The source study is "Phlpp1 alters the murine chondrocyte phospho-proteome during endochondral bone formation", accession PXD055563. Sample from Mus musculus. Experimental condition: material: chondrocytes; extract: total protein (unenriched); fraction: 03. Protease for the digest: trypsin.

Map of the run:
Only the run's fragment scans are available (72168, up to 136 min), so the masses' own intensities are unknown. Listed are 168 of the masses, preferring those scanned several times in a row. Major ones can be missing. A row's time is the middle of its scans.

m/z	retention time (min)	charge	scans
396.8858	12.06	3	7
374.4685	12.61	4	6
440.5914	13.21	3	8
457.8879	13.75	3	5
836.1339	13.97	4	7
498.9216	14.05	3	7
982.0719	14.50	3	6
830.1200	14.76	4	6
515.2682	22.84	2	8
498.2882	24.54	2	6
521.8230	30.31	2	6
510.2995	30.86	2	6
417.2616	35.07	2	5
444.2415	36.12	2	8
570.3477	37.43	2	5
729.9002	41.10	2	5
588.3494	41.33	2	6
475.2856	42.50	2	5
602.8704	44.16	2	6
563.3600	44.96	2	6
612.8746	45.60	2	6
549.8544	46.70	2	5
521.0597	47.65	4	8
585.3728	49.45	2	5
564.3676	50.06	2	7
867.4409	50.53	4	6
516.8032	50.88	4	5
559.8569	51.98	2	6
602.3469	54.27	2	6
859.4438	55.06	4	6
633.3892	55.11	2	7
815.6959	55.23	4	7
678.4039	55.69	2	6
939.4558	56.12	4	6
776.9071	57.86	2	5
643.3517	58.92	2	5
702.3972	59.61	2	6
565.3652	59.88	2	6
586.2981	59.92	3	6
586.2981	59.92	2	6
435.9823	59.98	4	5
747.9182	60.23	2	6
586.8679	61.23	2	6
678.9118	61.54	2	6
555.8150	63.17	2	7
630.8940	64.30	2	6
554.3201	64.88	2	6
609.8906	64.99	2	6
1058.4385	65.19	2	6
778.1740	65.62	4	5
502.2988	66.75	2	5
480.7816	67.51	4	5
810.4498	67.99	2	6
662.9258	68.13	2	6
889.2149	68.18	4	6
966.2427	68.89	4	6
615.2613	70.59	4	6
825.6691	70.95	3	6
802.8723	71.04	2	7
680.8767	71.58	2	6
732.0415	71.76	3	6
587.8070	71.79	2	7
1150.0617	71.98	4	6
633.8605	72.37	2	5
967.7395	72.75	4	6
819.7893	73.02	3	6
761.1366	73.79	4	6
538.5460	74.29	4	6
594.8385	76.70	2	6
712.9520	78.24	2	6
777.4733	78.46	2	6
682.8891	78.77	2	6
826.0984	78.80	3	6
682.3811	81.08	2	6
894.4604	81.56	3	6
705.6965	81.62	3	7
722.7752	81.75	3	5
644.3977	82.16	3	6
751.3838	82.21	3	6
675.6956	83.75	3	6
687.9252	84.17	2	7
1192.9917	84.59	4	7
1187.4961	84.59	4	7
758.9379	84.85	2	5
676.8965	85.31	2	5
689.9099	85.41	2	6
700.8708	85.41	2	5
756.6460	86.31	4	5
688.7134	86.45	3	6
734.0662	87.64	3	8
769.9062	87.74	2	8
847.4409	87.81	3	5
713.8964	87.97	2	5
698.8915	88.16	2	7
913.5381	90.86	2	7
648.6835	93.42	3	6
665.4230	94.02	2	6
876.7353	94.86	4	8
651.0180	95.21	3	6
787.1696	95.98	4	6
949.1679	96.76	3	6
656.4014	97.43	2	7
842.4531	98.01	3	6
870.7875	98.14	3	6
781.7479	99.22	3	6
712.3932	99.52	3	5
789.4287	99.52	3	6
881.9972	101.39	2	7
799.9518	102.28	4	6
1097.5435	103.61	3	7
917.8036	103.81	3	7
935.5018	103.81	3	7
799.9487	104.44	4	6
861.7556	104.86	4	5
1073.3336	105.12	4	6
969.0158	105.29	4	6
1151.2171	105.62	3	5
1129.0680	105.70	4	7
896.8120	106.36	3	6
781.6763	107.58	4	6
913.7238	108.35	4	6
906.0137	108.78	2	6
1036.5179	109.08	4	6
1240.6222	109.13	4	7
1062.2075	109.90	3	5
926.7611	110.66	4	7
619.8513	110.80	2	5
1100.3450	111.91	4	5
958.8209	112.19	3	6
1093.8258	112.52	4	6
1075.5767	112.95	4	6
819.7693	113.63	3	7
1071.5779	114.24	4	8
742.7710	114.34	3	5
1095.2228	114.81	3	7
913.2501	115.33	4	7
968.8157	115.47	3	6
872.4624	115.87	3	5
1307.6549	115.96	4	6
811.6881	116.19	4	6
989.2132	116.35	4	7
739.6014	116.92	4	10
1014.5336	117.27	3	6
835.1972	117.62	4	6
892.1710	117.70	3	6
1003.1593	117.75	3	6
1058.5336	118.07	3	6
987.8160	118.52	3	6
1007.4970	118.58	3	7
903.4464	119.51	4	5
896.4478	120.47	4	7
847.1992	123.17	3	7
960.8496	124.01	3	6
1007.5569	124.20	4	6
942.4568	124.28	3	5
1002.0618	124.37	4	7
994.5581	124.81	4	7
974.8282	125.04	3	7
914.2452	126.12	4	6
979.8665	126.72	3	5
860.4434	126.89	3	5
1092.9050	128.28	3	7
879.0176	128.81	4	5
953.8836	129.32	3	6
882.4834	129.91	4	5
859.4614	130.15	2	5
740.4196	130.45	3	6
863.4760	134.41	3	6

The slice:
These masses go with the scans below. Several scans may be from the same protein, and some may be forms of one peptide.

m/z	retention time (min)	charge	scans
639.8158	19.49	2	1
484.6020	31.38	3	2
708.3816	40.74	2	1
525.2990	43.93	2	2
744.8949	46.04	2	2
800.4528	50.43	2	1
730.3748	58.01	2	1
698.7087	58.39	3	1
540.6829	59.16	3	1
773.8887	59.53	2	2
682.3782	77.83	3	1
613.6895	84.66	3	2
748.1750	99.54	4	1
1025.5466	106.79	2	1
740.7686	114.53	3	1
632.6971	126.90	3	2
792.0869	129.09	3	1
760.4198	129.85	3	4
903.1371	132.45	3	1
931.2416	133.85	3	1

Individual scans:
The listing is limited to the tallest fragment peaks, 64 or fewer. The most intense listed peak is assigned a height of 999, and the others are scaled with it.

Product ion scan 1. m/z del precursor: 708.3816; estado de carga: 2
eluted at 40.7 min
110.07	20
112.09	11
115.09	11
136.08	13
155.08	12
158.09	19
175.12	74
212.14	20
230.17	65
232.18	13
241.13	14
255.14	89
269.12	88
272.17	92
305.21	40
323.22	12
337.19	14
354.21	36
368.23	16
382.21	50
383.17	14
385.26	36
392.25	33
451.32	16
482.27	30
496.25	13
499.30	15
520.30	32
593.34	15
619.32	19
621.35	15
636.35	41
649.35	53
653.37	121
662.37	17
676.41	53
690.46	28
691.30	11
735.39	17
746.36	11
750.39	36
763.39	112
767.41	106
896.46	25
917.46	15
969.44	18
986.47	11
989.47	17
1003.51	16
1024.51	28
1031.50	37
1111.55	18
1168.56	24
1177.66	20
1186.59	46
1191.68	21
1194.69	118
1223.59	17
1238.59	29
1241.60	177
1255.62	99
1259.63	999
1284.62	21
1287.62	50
Candidates, best first:
1) [TMTpro]-SQENPGNLPR	99%
Protein: Protein FAM234A (Fam234a, Q8C0Z1)
Fragment ions: 653.37 (y6), 763.39 (b4), 767.41 (y7), 272.17 (y2), 255.14 (y2-NH3), 269.12 (internal NPG), 175.12 (y1), 649.35 (b3), 382.21 (internal PGNL), 636.35 (y6-NH3), 305.21 (intact tag), 1031.50 (b7), 750.39 (y7-NH3), 385.26 (y3), 392.25 (b1), 520.30 (b2), 482.27 (y4-NH3), 1024.51 (y9), 896.46 (y8), 158.09 (y1-NH3), 735.39 (a4), 1003.51 (a7), 368.23 (y3-NH3), 917.46 (b6), 621.35 (a3), 499.30 (y4), 383.17 (internal NPGN), 746.36 (b4-NH3), 112.09 (Imm-R-NH3)

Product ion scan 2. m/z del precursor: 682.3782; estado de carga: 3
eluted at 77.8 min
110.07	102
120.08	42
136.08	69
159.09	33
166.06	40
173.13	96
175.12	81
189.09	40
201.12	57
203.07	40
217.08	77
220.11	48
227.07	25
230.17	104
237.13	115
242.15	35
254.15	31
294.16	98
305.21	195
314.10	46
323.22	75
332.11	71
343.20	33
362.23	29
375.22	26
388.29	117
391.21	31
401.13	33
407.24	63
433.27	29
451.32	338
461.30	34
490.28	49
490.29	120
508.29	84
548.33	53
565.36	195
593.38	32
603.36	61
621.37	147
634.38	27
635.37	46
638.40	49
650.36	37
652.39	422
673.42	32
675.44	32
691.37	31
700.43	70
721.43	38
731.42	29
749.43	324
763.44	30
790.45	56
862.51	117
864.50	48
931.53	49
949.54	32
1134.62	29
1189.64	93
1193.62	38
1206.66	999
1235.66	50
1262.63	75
Candidates, best first:
1) VHGLTLQISEDSLSNK[TMTpro]	99%
Protein: Monofunctional C1-tetrahydrofolate synthase, mitochondrial (Mthfd1l, Q3V3R1)
Fragment ions: 652.39 (y3), 451.32 (y1), 749.43 (b7), 305.21 (intact tag), 565.36 (y2), 621.37 (b6), 862.51 (b8), 237.13 (b2), 110.07 (Imm-H), 294.16 (b3), 173.13 (internal IS-CO), 508.29 (b5), 217.08 (internal SE), 1262.63 (b12-H2O), 332.11 (internal SED), 407.24 (b4), 603.36 (b6-H2O), 201.12 (internal IS), 548.33 (y2-NH3), 931.53 (b9-H2O), 490.28 (b5-H2O), 314.10 (internal SED-H2O), 635.37 (y3-NH3), 189.09 (internal SE-CO), 203.07 (internal DS), 721.43 (a7), 1193.62 (b11), 242.15 (internal LQ), 343.20 (internal TLQ), 949.54 (b9), 593.38 (a6), 731.42 (b7-H2O), 634.38 (y3-H2O), 375.22 (b7++)

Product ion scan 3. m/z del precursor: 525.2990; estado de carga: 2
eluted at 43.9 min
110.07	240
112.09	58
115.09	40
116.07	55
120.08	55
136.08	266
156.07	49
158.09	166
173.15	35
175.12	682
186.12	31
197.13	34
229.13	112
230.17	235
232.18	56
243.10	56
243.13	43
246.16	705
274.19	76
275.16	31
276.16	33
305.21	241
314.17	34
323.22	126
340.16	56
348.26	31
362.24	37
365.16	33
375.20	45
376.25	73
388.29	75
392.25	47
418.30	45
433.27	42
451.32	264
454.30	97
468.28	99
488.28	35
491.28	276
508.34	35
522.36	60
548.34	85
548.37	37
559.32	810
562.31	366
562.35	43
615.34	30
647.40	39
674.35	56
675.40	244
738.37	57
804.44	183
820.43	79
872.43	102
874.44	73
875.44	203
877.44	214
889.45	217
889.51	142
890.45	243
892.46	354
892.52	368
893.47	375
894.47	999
Candidates, best first:
1) [TMTpro]-ADALEAR	99%
Protein: Bromodomain adjacent to zinc finger domain protein 1A (Baz1a, O88379)
Fragment ions: 559.32 (y5), 246.16 (y2), 175.12 (y1), 562.31 (b3), 491.28 (b2), 675.40 (b4), 305.21 (intact tag), 804.44 (b5), 158.09 (y1-NH3), 229.13 (y2-NH3), 376.25 (b1), 112.09 (Imm-R-NH3), 674.35 (y6), 375.20 (y3), 647.40 (a4), 488.28 (y4), 314.17 (internal ALE), 348.26 (a1)

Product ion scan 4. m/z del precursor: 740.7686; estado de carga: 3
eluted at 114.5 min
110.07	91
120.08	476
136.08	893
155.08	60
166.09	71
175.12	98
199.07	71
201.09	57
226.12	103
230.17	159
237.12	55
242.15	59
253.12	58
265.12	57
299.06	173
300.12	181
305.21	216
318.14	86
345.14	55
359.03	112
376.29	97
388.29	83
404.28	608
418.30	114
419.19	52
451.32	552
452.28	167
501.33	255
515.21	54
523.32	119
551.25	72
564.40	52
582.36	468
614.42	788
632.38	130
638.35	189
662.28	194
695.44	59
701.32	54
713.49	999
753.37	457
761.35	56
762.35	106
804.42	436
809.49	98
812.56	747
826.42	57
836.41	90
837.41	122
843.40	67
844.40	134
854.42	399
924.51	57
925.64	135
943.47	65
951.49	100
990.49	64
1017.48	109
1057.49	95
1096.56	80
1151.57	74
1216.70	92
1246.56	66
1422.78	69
Candidates, best first:
1) [TMTpro]-PVLVVIQAGDDNLMK[TMTpro]	95%
Protein: Monofunctional C1-tetrahydrofolate synthase, mitochondrial (Mthfd1l, Q3V3R1)
Fragment ions: 713.49 (b4), 614.42 (b3), 812.56 (b5), 451.32 (y1), 582.36 (y2), 501.33 (b2), 305.21 (intact tag), 925.64 (b6), 809.49 (y4), 1096.56 (y7), 695.44 (y3), 924.51 (y5)

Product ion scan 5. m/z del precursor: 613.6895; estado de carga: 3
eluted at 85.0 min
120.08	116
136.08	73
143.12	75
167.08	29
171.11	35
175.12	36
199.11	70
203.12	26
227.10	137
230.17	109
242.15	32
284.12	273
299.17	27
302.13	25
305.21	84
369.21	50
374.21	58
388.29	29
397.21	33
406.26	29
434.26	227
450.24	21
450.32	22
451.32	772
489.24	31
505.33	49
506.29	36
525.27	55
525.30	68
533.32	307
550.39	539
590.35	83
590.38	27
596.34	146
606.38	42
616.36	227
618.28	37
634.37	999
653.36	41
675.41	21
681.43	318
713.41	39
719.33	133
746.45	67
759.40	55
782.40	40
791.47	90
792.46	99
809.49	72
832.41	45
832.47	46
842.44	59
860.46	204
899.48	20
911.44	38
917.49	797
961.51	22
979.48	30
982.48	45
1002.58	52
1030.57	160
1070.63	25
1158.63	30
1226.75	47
Candidates, best first:
1) [TMTpro]-EVTPEGLQMVK[TMTpro]	99%
Protein: Bifunctional phosphoribosylaminoimidazole carboxylase/phosphoribosylaminoimidazole succinocarboxamide synthetase (Paics, Q9DCL9)
Fragment ions: 634.37 (b3), 917.49 (b6), 451.32 (y1), 550.39 (y2), 681.43 (y3), 533.32 (b2), 284.12 (internal PEG), 616.36 (b3-H2O), 434.26 (b1), 860.46 (b5), 1030.57 (b7), 227.10 (internal PE), 792.46 (y4-NH3), 791.47 (y4-H2O), 305.21 (intact tag), 143.12 (internal GL-CO), 809.49 (y4), 199.11 (internal TP), 525.27 (internal PEGLQ), 1002.58 (a7), 505.33 (a2), 832.47 (a5), 606.38 (a3), 713.41 (b4-H2O), 171.11 (internal GL), 397.21 (internal PEGL), 242.15 (internal LQ), 1158.63 (b8), 406.26 (a1), 299.17 (internal GLQ), 899.48 (b6-H2O)

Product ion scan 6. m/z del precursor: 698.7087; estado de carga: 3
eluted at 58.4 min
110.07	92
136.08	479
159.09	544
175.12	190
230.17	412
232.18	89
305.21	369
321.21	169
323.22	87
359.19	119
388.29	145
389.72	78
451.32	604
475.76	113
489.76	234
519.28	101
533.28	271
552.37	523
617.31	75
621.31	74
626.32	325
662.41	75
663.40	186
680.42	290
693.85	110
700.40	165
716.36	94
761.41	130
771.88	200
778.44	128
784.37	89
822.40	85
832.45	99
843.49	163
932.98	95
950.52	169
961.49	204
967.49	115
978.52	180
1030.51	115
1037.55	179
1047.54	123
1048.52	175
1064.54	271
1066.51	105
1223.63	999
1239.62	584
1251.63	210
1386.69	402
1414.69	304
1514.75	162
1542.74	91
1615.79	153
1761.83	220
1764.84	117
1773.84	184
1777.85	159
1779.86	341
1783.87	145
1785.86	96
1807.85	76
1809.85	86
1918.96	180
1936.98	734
Candidates, best first:
1) [TMTpro]-SRTEAESWYQTK[TMTpro]	99%
Protein: Keratin, type II cytoskeletal 5 (Krt5, Q922U2) (or a close relative), a common contaminant
Fragment ions: 1223.63 (a8), 451.32 (y1), 159.09 (Imm-W), 552.37 (y2), 136.08 (Imm-Y), 1386.69 (a9), 305.21 (intact tag), 626.32 (b8++), 1414.69 (b9), 680.42 (y3), 533.28 (b7++), 489.76 (b6++), 1251.63 (b8), 961.49 (b6-NH3), 771.88 (b10++), 663.40 (y3-NH3), 978.52 (b6), 1048.52 (b7-NH3), 950.52 (a6), 843.49 (y4), 1514.75 (a10), 761.41 (b4-NH3), 778.44 (b4), 1047.54 (b7-H2O), 832.45 (b5-NH3), 1542.74 (b10), 822.40 (b11++), 389.72 (b4++), 662.41 (y3-H2O), 617.31 (b8-H2O++)

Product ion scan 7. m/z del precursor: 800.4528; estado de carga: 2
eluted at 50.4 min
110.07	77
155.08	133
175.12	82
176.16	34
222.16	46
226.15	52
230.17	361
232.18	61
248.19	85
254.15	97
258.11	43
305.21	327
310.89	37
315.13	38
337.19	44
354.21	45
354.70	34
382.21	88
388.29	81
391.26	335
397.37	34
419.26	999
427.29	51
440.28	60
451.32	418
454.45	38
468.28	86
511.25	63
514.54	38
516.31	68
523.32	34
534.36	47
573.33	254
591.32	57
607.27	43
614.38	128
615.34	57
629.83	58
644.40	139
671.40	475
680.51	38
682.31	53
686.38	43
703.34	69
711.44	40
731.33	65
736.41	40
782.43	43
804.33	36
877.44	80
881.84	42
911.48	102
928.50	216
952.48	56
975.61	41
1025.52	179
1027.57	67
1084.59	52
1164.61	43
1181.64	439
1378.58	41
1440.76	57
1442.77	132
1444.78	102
Candidates, best first:
1) [TMTpro]-NPGVQEGYK[TMTpro]	99%
Protein: Bifunctional phosphoribosylaminoimidazole carboxylase/phosphoribosylaminoimidazole succinocarboxamide synthetase (Paics, Q9DCL9)
Fragment ions: 419.26 (b1), 671.40 (y3), 1181.64 (y8), 451.32 (y1), 391.26 (a1), 305.21 (intact tag), 573.33 (b3), 928.50 (y5), 155.08 (internal PG), 614.38 (y2), 911.48 (b6-H2O), 254.15 (internal PGV), 382.21 (internal PGVQ), 516.31 (b2), 1027.57 (y6), 511.25 (internal PGVQE), 591.32 (y8++), 1084.59 (y7), 782.43 (y4-H2O), 258.11 (internal QE), 1164.61 (y8-NH3), 315.13 (internal QEG)

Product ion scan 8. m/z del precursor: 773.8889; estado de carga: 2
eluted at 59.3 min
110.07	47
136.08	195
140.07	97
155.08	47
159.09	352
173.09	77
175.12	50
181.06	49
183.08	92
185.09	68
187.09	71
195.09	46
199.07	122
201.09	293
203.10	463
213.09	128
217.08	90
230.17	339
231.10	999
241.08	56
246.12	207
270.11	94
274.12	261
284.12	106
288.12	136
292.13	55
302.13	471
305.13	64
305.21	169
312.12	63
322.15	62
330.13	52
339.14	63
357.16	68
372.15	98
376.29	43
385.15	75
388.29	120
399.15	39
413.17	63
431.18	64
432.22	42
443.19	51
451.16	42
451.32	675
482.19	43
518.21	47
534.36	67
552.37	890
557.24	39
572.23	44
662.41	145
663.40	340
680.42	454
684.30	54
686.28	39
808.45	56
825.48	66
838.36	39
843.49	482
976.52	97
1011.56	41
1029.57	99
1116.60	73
Relative to scan 6, the neutral mass is about 547.34 Da lighter. Recurring here: that scan's y1, y2, y3 and y4. Moved by the same mass: scan 6's b4 to 231.10 (b2 here), b6 to 431.18 (b4 here).
Candidates, best first:
1) TEAESWYQTK[TMTpro]	99%
Protein: Keratin, type II cytoskeletal 5 (Krt5, Q922U2) (or a close relative), a common contaminant
Fragment ions: 231.10 (b2), 552.37 (y2), 451.32 (y1), 843.49 (y4), 302.13 (b3), 203.10 (a2), 680.42 (y3), 159.09 (Imm-W), 663.40 (y3-NH3), 201.09 (internal EA), 274.12 (internal SW), 246.12 (internal SW-CO), 136.08 (Imm-Y), 305.21 (intact tag), 662.41 (y3-H2O), 288.12 (internal AES), 213.09 (b2-H2O), 199.07 (internal ES-H2O), 284.12 (b3-H2O), 1029.57 (y5), 270.11 (internal AES-H2O), 183.08 (internal EA-H2O), 217.08 (internal ES), 173.09 (internal EA-CO), 1116.60 (y6), 534.36 (y2-H2O), 825.48 (y4-H2O), 431.18 (b4), 413.17 (b4-H2O), 312.12 (internal EAE-H2O), 292.13 (internal YQ), 330.13 (internal EAE), 518.21 (b5), 1011.56 (y5-H2O), 686.28 (b6-H2O)

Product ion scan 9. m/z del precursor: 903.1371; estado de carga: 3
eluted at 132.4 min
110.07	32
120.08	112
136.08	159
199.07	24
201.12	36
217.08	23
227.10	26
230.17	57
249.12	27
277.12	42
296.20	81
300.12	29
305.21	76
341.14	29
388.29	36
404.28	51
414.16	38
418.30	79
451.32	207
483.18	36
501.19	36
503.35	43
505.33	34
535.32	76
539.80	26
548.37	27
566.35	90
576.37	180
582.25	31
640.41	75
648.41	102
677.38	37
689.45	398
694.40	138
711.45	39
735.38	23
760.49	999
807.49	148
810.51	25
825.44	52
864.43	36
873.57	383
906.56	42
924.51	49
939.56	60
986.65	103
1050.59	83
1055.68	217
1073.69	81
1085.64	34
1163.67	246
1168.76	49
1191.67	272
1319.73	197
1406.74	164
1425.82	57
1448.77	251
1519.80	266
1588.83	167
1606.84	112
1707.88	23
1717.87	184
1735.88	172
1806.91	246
Candidates, best first: unknown
Seems to contain ions of: [TMTpro]-LSALALLSLLPSDNSVIQDK[TMTpro], charge 3, m/z 902.54; its peaks: 451.32 (y1), 505.33 (b2), 566.35 (y2), 576.37 (b3), 689.45 (b4), 694.40 (y3), 760.49 (b5), 807.49 (y4), 873.57 (b6), 906.56 (y5), 986.65 (b7), 1073.69 (b8), 1406.74 (y10)

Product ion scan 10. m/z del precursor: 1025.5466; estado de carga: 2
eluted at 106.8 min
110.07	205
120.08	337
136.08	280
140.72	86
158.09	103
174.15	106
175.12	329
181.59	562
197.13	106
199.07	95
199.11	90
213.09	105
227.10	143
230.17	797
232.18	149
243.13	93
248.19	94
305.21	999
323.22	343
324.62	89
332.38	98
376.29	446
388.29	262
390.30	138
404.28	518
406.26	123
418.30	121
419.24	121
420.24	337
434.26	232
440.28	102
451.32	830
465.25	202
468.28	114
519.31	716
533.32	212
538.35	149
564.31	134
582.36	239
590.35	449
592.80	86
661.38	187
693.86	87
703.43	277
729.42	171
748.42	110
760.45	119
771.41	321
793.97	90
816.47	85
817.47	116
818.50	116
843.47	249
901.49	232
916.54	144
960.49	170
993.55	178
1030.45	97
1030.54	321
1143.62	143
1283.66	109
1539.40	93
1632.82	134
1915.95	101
Candidates, best first:
1) [TMTpro]-VDALM[Oxidation]DEINFMK[TMTpro]	99%
Protein: Keratin, type II cytoskeletal 5 (Krt5, Q922U2) (or a close relative), a common contaminant
Fragment ions: 305.21 (intact tag), 451.32 (y1), 519.31 (b2), 404.28 (b1), 590.35 (b3), 376.29 (a1), 120.08 (Imm-F), 1030.54 (b7-CH4SO), 703.43 (b4), 843.47 (y4), 582.36 (y2), 901.49 (b6-CH4SO), 993.55 (prec-CH4SO++), 729.42 (y3), 1143.62 (b8-CH4SO), 1283.66 (y8-CH4SO)

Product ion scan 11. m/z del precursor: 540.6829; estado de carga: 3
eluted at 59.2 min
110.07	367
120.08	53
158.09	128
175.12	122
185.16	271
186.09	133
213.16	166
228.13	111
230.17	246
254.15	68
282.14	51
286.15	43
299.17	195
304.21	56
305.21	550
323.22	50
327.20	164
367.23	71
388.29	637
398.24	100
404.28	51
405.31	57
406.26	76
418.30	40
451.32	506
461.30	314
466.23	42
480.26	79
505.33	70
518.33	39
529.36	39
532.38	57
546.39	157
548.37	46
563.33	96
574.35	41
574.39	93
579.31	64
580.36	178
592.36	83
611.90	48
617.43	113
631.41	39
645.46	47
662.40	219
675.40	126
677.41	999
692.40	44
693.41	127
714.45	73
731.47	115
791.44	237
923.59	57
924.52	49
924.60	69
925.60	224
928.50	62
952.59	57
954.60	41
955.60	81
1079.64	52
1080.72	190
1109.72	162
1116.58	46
Candidates, best first:
1) VLNALK[TMTpro]PEK[TMTpro]	99%
Protein: Monofunctional C1-tetrahydrofolate synthase, mitochondrial (Mthfd1l, Q3V3R1)
Fragment ions: 677.41 (y3), 305.21 (intact tag), 451.32 (y1), 185.16 (a2), 299.17 (internal LNA), 580.36 (y2), 213.16 (b2), 327.20 (b3), 1109.72 (y4), 731.47 (internal NALK[TMTpro]), 617.43 (internal ALK[TMTpro]), 398.24 (b4), 563.33 (y2-NH3), 611.90 (y5++)

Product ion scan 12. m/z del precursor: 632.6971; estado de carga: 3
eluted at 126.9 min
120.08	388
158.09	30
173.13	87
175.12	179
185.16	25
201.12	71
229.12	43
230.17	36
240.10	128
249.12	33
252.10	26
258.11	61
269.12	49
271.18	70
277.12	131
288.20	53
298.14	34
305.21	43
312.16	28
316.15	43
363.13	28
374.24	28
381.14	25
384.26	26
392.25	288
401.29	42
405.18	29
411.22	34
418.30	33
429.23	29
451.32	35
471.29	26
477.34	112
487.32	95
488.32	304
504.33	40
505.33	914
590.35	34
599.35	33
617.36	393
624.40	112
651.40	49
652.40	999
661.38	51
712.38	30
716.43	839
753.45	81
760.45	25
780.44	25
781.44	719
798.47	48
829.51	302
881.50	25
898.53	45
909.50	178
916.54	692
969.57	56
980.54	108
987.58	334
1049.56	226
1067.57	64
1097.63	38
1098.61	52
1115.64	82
Candidates, best first:
1) [TMTpro]-SIFEQASIVESLLR	99%
Protein: Mesoderm-specific transcript protein (Mest, Q07646)
Fragment ions: 652.40 (b3), 505.33 (b2), 716.43 (y6), 781.44 (b4), 916.54 (y8), 617.36 (y5), 120.08 (Imm-F), 987.58 (y9), 488.32 (y4), 829.51 (y7), 392.25 (b1), 1049.56 (b7-H2O), 175.12 (y1), 909.50 (b5), 277.12 (internal FE), 240.10 (internal EQ-H2O), 477.34 (a2), 624.40 (a3), 980.54 (b6), 487.32 (b2-H2O), 173.13 (internal SI-CO), 1115.64 (y10), 753.45 (a4), 201.12 (internal SI), 271.18 (y2-NH3), 1067.57 (b7), 258.11 (internal EQ), 969.57 (y9-H2O), 288.20 (y2), 1098.61 (y10-NH3), 898.53 (y8-H2O), 316.15 (internal VES), 305.21 (intact tag), 229.12 (internal VE), 401.29 (y3), 1097.63 (y10-H2O), 298.14 (internal VES-H2O), 249.12 (internal FE-CO), 599.35 (y5-H2O), 158.09 (y1-NH3), 405.18 (internal FEQ), 429.23 (internal SIVE), 384.26 (y3-NH3), 471.29 (y4-NH3), 881.50 (a5)

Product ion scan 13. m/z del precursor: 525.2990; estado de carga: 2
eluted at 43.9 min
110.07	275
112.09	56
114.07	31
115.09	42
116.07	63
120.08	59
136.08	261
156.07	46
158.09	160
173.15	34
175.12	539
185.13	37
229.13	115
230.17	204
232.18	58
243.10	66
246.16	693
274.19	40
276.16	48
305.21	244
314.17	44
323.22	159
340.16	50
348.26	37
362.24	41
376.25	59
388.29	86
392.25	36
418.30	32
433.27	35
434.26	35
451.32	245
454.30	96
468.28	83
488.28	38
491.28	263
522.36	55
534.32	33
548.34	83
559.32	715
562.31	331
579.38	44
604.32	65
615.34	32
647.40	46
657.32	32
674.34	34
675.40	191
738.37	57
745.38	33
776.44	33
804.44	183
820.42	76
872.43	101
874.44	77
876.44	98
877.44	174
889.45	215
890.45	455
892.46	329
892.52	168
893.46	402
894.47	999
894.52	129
Same precursor as scan 3 and at about the same time. The peaks in common include scan 3's b3, b4, b5, y1, y2, y4, y5 and y6.
Candidates, best first:
1) [TMTpro]-ADALEAR	99%
Protein: Bromodomain adjacent to zinc finger domain protein 1A (Baz1a, O88379)
Fragment ions: 559.32 (y5), 246.16 (y2), 175.12 (y1), 562.31 (b3), 491.28 (b2), 305.21 (intact tag), 675.40 (b4), 804.44 (b5), 158.09 (y1-NH3), 229.13 (y2-NH3), 376.25 (b1), 112.09 (Imm-R-NH3), 647.40 (a4), 314.17 (internal ALE), 488.28 (y4), 348.26 (a1), 674.34 (y6), 534.32 (a3), 776.44 (a5), 657.32 (y6-NH3)

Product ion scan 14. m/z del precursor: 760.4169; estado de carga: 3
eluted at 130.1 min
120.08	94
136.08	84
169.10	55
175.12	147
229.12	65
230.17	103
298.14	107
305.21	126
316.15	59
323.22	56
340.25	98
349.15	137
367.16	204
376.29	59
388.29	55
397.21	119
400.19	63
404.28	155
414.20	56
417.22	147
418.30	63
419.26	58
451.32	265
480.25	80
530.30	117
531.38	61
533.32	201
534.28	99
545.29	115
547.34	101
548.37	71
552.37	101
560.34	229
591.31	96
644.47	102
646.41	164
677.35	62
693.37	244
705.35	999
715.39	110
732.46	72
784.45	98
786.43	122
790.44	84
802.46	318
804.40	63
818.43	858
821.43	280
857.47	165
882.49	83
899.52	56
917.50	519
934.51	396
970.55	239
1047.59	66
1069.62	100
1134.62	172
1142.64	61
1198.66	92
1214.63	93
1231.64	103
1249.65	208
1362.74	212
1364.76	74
Candidates, best first:
1) [TMTpro]-NDGNLVIDSLLQYINQR	99%
Protein: Mesoderm-specific transcript protein (Mest, Q07646)
Fragment ions: 705.35 (b4), 818.43 (b5), 917.50 (b6), 934.51 (y7), 821.43 (y6), 693.37 (y5), 1362.74 (y11), 1249.65 (y10), 1134.62 (y9), 175.12 (y1), 417.22 (y3), 305.21 (intact tag), 530.30 (y4), 298.14 (internal IDS-H2O), 1231.64 (y10-H2O), 534.28 (b2), 591.31 (b3), 1214.63 (b9-H2O), 136.08 (Imm-Y), 790.44 (a5), 1047.59 (y8), 229.12 (internal ID), 804.40 (y6-NH3), 400.19 (y3-NH3), 677.35 (a4), 316.15 (internal IDS), 419.26 (b1)

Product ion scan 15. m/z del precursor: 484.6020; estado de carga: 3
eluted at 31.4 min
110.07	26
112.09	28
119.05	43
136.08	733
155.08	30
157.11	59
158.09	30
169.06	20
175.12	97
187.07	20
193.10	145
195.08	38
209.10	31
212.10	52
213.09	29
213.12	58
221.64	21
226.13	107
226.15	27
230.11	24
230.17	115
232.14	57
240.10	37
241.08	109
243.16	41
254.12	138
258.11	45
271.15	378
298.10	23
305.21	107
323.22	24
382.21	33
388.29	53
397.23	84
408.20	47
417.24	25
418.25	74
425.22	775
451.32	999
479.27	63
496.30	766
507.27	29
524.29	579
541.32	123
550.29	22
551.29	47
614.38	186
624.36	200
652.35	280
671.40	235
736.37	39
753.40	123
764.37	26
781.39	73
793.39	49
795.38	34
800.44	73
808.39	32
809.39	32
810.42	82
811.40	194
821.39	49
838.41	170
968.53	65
Relative to scan 7, the neutral mass is about 148.11 Da lighter. Shared peaks include scan 7's y1, y2 and y3. Shifted by that mass: that scan's b1 to 271.15 (b2 here), b3 to 425.22 (b4 here).
Candidates, best first:
1) RNPGVQEGYK[TMTpro]	99%
Protein: Bifunctional phosphoribosylaminoimidazole carboxylase/phosphoribosylaminoimidazole succinocarboxamide synthetase (Paics, Q9DCL9)
Fragment ions: 451.32 (y1), 425.22 (b4), 496.30 (a5), 136.08 (Imm-Y), 524.29 (b5), 271.15 (b2), 652.35 (b6), 671.40 (y3), 624.36 (a6), 614.38 (y2), 838.41 (b8), 254.12 (b2-NH3), 753.40 (a7), 305.21 (intact tag), 397.23 (a4), 810.42 (a8), 781.39 (b7), 800.44 (y4), 213.12 (b4++), 212.10 (internal NP), 821.39 (b8-NH3), 408.20 (b4-NH3), 258.11 (internal QE), 243.16 (a2), 240.10 (internal QE-H2O), 382.21 (internal PGVQ), 155.08 (internal PG), 507.27 (b5-NH3), 112.09 (Imm-R-NH3), 764.37 (b7-NH3), 230.11 (internal QE-CO), 187.07 (internal EG), 169.06 (internal EG-H2O)

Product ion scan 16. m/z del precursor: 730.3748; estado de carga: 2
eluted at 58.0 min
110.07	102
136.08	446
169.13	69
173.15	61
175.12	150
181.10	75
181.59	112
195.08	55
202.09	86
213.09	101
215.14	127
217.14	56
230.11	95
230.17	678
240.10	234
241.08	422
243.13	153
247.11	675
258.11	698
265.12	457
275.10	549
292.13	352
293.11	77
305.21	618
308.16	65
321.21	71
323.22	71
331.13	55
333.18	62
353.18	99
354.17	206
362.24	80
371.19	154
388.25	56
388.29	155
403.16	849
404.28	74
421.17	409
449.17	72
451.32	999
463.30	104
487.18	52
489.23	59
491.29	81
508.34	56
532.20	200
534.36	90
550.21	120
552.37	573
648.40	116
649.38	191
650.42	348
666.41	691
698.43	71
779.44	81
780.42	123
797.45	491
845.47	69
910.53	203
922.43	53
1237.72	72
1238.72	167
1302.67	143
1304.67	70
Candidates, best first:
1) EYQELMNTK[TMTpro]	99%
Protein: Keratin, type II cytoskeletal 5 (Krt5, Q922U2) (or a close relative), a common contaminant
Fragment ions: 451.32 (y1), 403.16 (b3-H2O), 258.11 (internal QE), 666.41 (y3), 305.21 (intact tag), 552.37 (y2), 275.10 (b2-H2O), 797.45 (y4), 265.12 (a2), 136.08 (Imm-Y), 421.17 (b3), 292.13 (internal YQ), 240.10 (internal QE-H2O), 910.53 (y5), 532.20 (b4-H2O), 649.38 (y3-NH3), 371.19 (internal QEL), 243.13 (internal EL), 215.14 (internal EL-CO), 780.42 (y4-NH3), 550.21 (b4), 648.40 (y3-H2O), 353.18 (internal QEL-H2O), 230.11 (internal QE-CO), 534.36 (y2-H2O), 779.44 (y4-H2O), 293.11 (b2)

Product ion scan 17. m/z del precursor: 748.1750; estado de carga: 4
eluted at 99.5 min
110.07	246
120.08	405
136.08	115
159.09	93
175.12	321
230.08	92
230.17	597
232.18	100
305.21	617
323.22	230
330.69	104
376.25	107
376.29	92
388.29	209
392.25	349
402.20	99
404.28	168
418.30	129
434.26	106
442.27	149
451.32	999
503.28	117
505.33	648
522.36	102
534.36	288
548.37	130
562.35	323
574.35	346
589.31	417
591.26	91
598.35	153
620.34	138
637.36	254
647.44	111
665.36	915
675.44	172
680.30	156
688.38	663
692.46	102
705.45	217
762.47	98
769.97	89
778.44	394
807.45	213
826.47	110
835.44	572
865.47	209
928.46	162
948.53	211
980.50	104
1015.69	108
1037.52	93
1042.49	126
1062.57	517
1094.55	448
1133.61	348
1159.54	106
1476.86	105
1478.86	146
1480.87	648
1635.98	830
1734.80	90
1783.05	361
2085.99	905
Candidates, best first:
1) [TMTpro]-SLC[Carbamidomethyl]LSN[Deamidated]GGIFPETHRPLLLQK[TMTpro]	98%
Protein: Mesoderm-specific transcript protein (Mest, Q07646)
Fragment ions: 451.32 (y1), 665.36 (b3), 1635.98 (y11), 505.33 (b2), 305.21 (intact tag), 1094.55 (b8), 120.08 (Imm-F), 778.44 (b4), 1783.05 (y12), 392.25 (b1), 562.35 (y2-NH3), 637.36 (a3), 110.07 (Imm-H), 705.45 (y9++), 865.47 (b5), 675.44 (y3-NH3), 1015.69 (y6), 980.50 (b6), 692.46 (y3), 1037.52 (b7), 230.08 (internal N[Deamidated]GG), 769.97 (y10++)

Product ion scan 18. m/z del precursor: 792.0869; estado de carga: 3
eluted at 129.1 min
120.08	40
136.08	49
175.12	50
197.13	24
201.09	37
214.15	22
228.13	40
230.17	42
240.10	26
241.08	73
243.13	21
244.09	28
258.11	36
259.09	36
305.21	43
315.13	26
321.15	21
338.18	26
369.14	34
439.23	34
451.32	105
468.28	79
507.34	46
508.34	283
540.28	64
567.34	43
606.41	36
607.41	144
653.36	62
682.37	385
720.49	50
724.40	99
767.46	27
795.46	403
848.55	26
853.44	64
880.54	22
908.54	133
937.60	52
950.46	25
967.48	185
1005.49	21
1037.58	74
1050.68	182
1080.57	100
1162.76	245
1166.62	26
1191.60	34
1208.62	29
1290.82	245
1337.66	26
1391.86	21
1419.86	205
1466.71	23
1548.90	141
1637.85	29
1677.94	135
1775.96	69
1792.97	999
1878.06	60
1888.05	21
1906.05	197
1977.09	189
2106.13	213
Candidates, best first:
1) [TMTpro]-YVDLIEEQLNEALTTYR	99%
Protein: Rapamycin-insensitive companion of mTOR (Rictor, Q6QI06)
Fragment ions: 795.46 (b4), 682.37 (b3), 967.48 (y8), 908.54 (b5), 1080.57 (y9), 724.40 (y6), 468.28 (b1), 1037.58 (b6), 540.28 (y4), 853.44 (y7), 653.36 (y5), 175.12 (y1), 136.08 (Imm-Y), 567.34 (b2), 305.21 (intact tag), 1191.60 (y10-NH3), 439.23 (y3), 1208.62 (y10), 767.46 (a4), 1166.62 (b7), 338.18 (y2), 315.13 (internal NEA), 1337.66 (y11), 950.46 (y8-NH3), 1466.71 (y12), 880.54 (a5), 321.15 (y2-NH3)

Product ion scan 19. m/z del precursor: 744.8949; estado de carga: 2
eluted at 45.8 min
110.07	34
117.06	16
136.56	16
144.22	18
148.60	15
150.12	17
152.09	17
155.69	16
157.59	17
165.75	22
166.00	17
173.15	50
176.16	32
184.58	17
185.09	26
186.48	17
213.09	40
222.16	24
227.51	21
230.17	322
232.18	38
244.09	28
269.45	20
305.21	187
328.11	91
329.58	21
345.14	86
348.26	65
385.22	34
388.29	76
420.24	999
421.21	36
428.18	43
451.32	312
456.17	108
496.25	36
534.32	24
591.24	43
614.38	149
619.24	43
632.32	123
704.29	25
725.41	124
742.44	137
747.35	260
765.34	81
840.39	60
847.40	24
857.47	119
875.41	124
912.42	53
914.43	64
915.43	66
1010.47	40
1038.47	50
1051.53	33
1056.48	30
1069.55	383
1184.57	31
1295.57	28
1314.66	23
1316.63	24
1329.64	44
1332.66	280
Candidates, best first:
1) [TMTpro]-DPDDQYK[TMTpro]	99%
Protein: U6 snRNA-associated Sm-like protein LSm7 (Lsm7, Q9CQQ8)
Fragment ions: 420.24 (b1), 1069.55 (y6), 451.32 (y1), 747.35 (b4), 305.21 (intact tag), 614.38 (y2), 742.44 (y3), 875.41 (b5), 725.41 (y3-NH3), 632.32 (b3), 857.47 (y4), 456.17 (internal PDDQ), 328.11 (internal PDD), 1038.47 (b6), 619.24 (internal PDDQY), 213.09 (internal PD), 1010.47 (a6), 1051.53 (y6-H2O), 244.09 (internal DQ), 185.09 (internal PD-CO), 847.40 (a5)

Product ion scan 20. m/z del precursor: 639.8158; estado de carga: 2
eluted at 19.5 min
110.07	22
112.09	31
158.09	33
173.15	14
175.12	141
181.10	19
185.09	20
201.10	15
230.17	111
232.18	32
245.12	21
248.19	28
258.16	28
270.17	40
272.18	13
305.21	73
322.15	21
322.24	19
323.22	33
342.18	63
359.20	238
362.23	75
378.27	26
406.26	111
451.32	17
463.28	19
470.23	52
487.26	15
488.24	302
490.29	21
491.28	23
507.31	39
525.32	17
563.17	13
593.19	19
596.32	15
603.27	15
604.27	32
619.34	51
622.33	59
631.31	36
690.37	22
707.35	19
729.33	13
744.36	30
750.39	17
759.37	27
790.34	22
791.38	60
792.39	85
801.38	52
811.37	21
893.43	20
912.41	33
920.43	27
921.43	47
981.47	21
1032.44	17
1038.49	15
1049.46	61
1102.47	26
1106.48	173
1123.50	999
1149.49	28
Candidates, best first:
1) [TMTpro]-GQGEDEPSR	99%
Protein: RCC1 domain-containing protein 1 (Rccd1, Q8BTU7)
Fragment ions: 488.24 (y4), 359.20 (y3), 175.12 (y1), 362.23 (b1), 305.21 (intact tag), 342.18 (y3-NH3), 791.38 (b5), 470.23 (y4-H2O), 158.09 (y1-NH3), 112.09 (Imm-R-NH3), 920.43 (b6), 245.12 (y2-NH3), 490.29 (b2), 603.27 (y5)

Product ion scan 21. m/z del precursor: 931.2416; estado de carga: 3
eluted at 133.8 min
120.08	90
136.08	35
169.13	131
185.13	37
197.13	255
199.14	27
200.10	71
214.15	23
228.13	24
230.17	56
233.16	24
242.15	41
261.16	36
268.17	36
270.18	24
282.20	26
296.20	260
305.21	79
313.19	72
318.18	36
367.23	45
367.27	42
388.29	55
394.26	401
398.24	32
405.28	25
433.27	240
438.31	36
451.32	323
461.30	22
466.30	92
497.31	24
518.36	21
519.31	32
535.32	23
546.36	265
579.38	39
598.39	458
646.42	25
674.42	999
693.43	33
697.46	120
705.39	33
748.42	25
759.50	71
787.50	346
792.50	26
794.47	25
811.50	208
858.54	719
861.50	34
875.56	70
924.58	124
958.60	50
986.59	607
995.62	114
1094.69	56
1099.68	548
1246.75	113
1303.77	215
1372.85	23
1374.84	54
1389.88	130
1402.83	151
Candidates, best first:
1) [TMTpro]-QIQIAQLFGVPVVVALNVFK[TMTpro]	99%
Protein: Monofunctional C1-tetrahydrofolate synthase, mitochondrial (Mthfd1l, Q3V3R1)
Fragment ions: 674.42 (b3), 858.54 (b5), 986.59 (b6), 1099.68 (b7), 598.39 (y2), 787.50 (b4), 451.32 (y1), 546.36 (b2), 296.20 (internal VPV), 197.13 (internal VP), 433.27 (b1), 1303.77 (b9), 811.50 (y4), 1402.83 (b10), 169.13 (internal VP-CO), 1389.88 (y10), 924.58 (y5), 697.46 (y3), 995.62 (y6), 1246.75 (b8), 466.30 (internal PVVVA), 120.08 (Imm-F), 305.21 (intact tag), 313.19 (internal QIA), 759.50 (a4), 200.10 (internal AQ), 1094.69 (y7), 1374.84 (a10), 958.60 (a6), 242.15 (internal IQ), 579.38 (internal PVVVAL), 185.13 (internal IA), 318.18 (internal LFG), 261.16 (internal LF), 398.24 (internal VALN), 199.14 (internal VV), 646.42 (a3), 405.28 (a1), 794.47 (y4-NH3), 270.18 (internal VVA), 228.13 (internal LN), 233.16 (internal LF-CO), 1372.85 (y10-NH3), 214.15 (internal IQ-CO), 518.36 (a2)

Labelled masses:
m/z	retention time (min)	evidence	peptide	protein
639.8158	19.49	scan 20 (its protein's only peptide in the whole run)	[TMTpro]-GQGEDEPSR	Rccd1 (rests on one peptide)
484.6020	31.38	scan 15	RNPGVQEGYK[TMTpro]	Paics
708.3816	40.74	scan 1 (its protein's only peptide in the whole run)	[TMTpro]-SQENPGNLPR	Fam234a (rests on one peptide)
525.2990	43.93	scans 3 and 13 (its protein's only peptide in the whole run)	[TMTpro]-ADALEAR	Baz1a (rests on one peptide)
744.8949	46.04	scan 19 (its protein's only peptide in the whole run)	[TMTpro]-DPDDQYK[TMTpro]	Lsm7 (rests on one peptide)
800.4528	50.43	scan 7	[TMTpro]-NPGVQEGYK[TMTpro]	Paics
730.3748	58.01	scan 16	EYQELMNTK[TMTpro]	Krt5 (or a close relative), a contaminant
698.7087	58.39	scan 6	[TMTpro]-SRTEAESWYQTK[TMTpro]	Krt5 (or a close relative), a contaminant
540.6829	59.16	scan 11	VLNALK[TMTpro]PEK[TMTpro]	Mthfd1l
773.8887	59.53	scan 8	TEAESWYQTK[TMTpro]	Krt5 (or a close relative), a contaminant
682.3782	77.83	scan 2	VHGLTLQISEDSLSNK[TMTpro]	Mthfd1l
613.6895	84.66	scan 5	[TMTpro]-EVTPEGLQMVK[TMTpro]	Paics
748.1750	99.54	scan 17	[TMTpro]-SLC[Carbamidomethyl]LSN[Deamidated]GGIFPETHRPLLLQK[TMTpro]	Mest
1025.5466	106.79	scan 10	[TMTpro]-VDALM[Oxidation]DEINFMK[TMTpro]	Krt5 (or a close relative), a contaminant
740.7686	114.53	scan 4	[TMTpro]-PVLVVIQAGDDNLMK[TMTpro]	Mthfd1l
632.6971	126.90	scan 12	[TMTpro]-SIFEQASIVESLLR	Mest
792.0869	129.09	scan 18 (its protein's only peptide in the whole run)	[TMTpro]-YVDLIEEQLNEALTTYR	Rictor (rests on one peptide)
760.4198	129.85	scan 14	[TMTpro]-NDGNLVIDSLLQYINQR	Mest
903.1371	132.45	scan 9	not assigned	-
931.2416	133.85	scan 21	[TMTpro]-QIQIAQLFGVPVVVALNVFK[TMTpro]	Mthfd1l

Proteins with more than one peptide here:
- Scans 2, 4, 11 and 21: 4 peptides of Monofunctional C1-tetrahydrofolate synthase, mitochondrial (Mthfd1l, Q3V3R1). These scans cover residues 97-111, 152-176 and 783-802 of its 977 residues.
- Scans 5, 7 and 15: 3 peptides of Bifunctional phosphoribosylaminoimidazole carboxylase/phosphoribosylaminoimidazole succinocarboxamide synthetase (Paics, Q9DCL9). These scans cover residues 111-120 and 236-246 of its 425 residues.
- Scans 6, 8, 10 and 16: 4 peptides of Keratin, type II cytoskeletal 5 (Krt5, Q922U2), a common contaminant. These scans cover residues 287-298, 347-358 and 446-454 of its 580 residues.
- Scans 12, 14 and 17: 3 peptides of Mesoderm-specific transcript protein (Mest, Q07646). These scans cover residues 119-132, 172-192 and 242-258 of its 335 residues.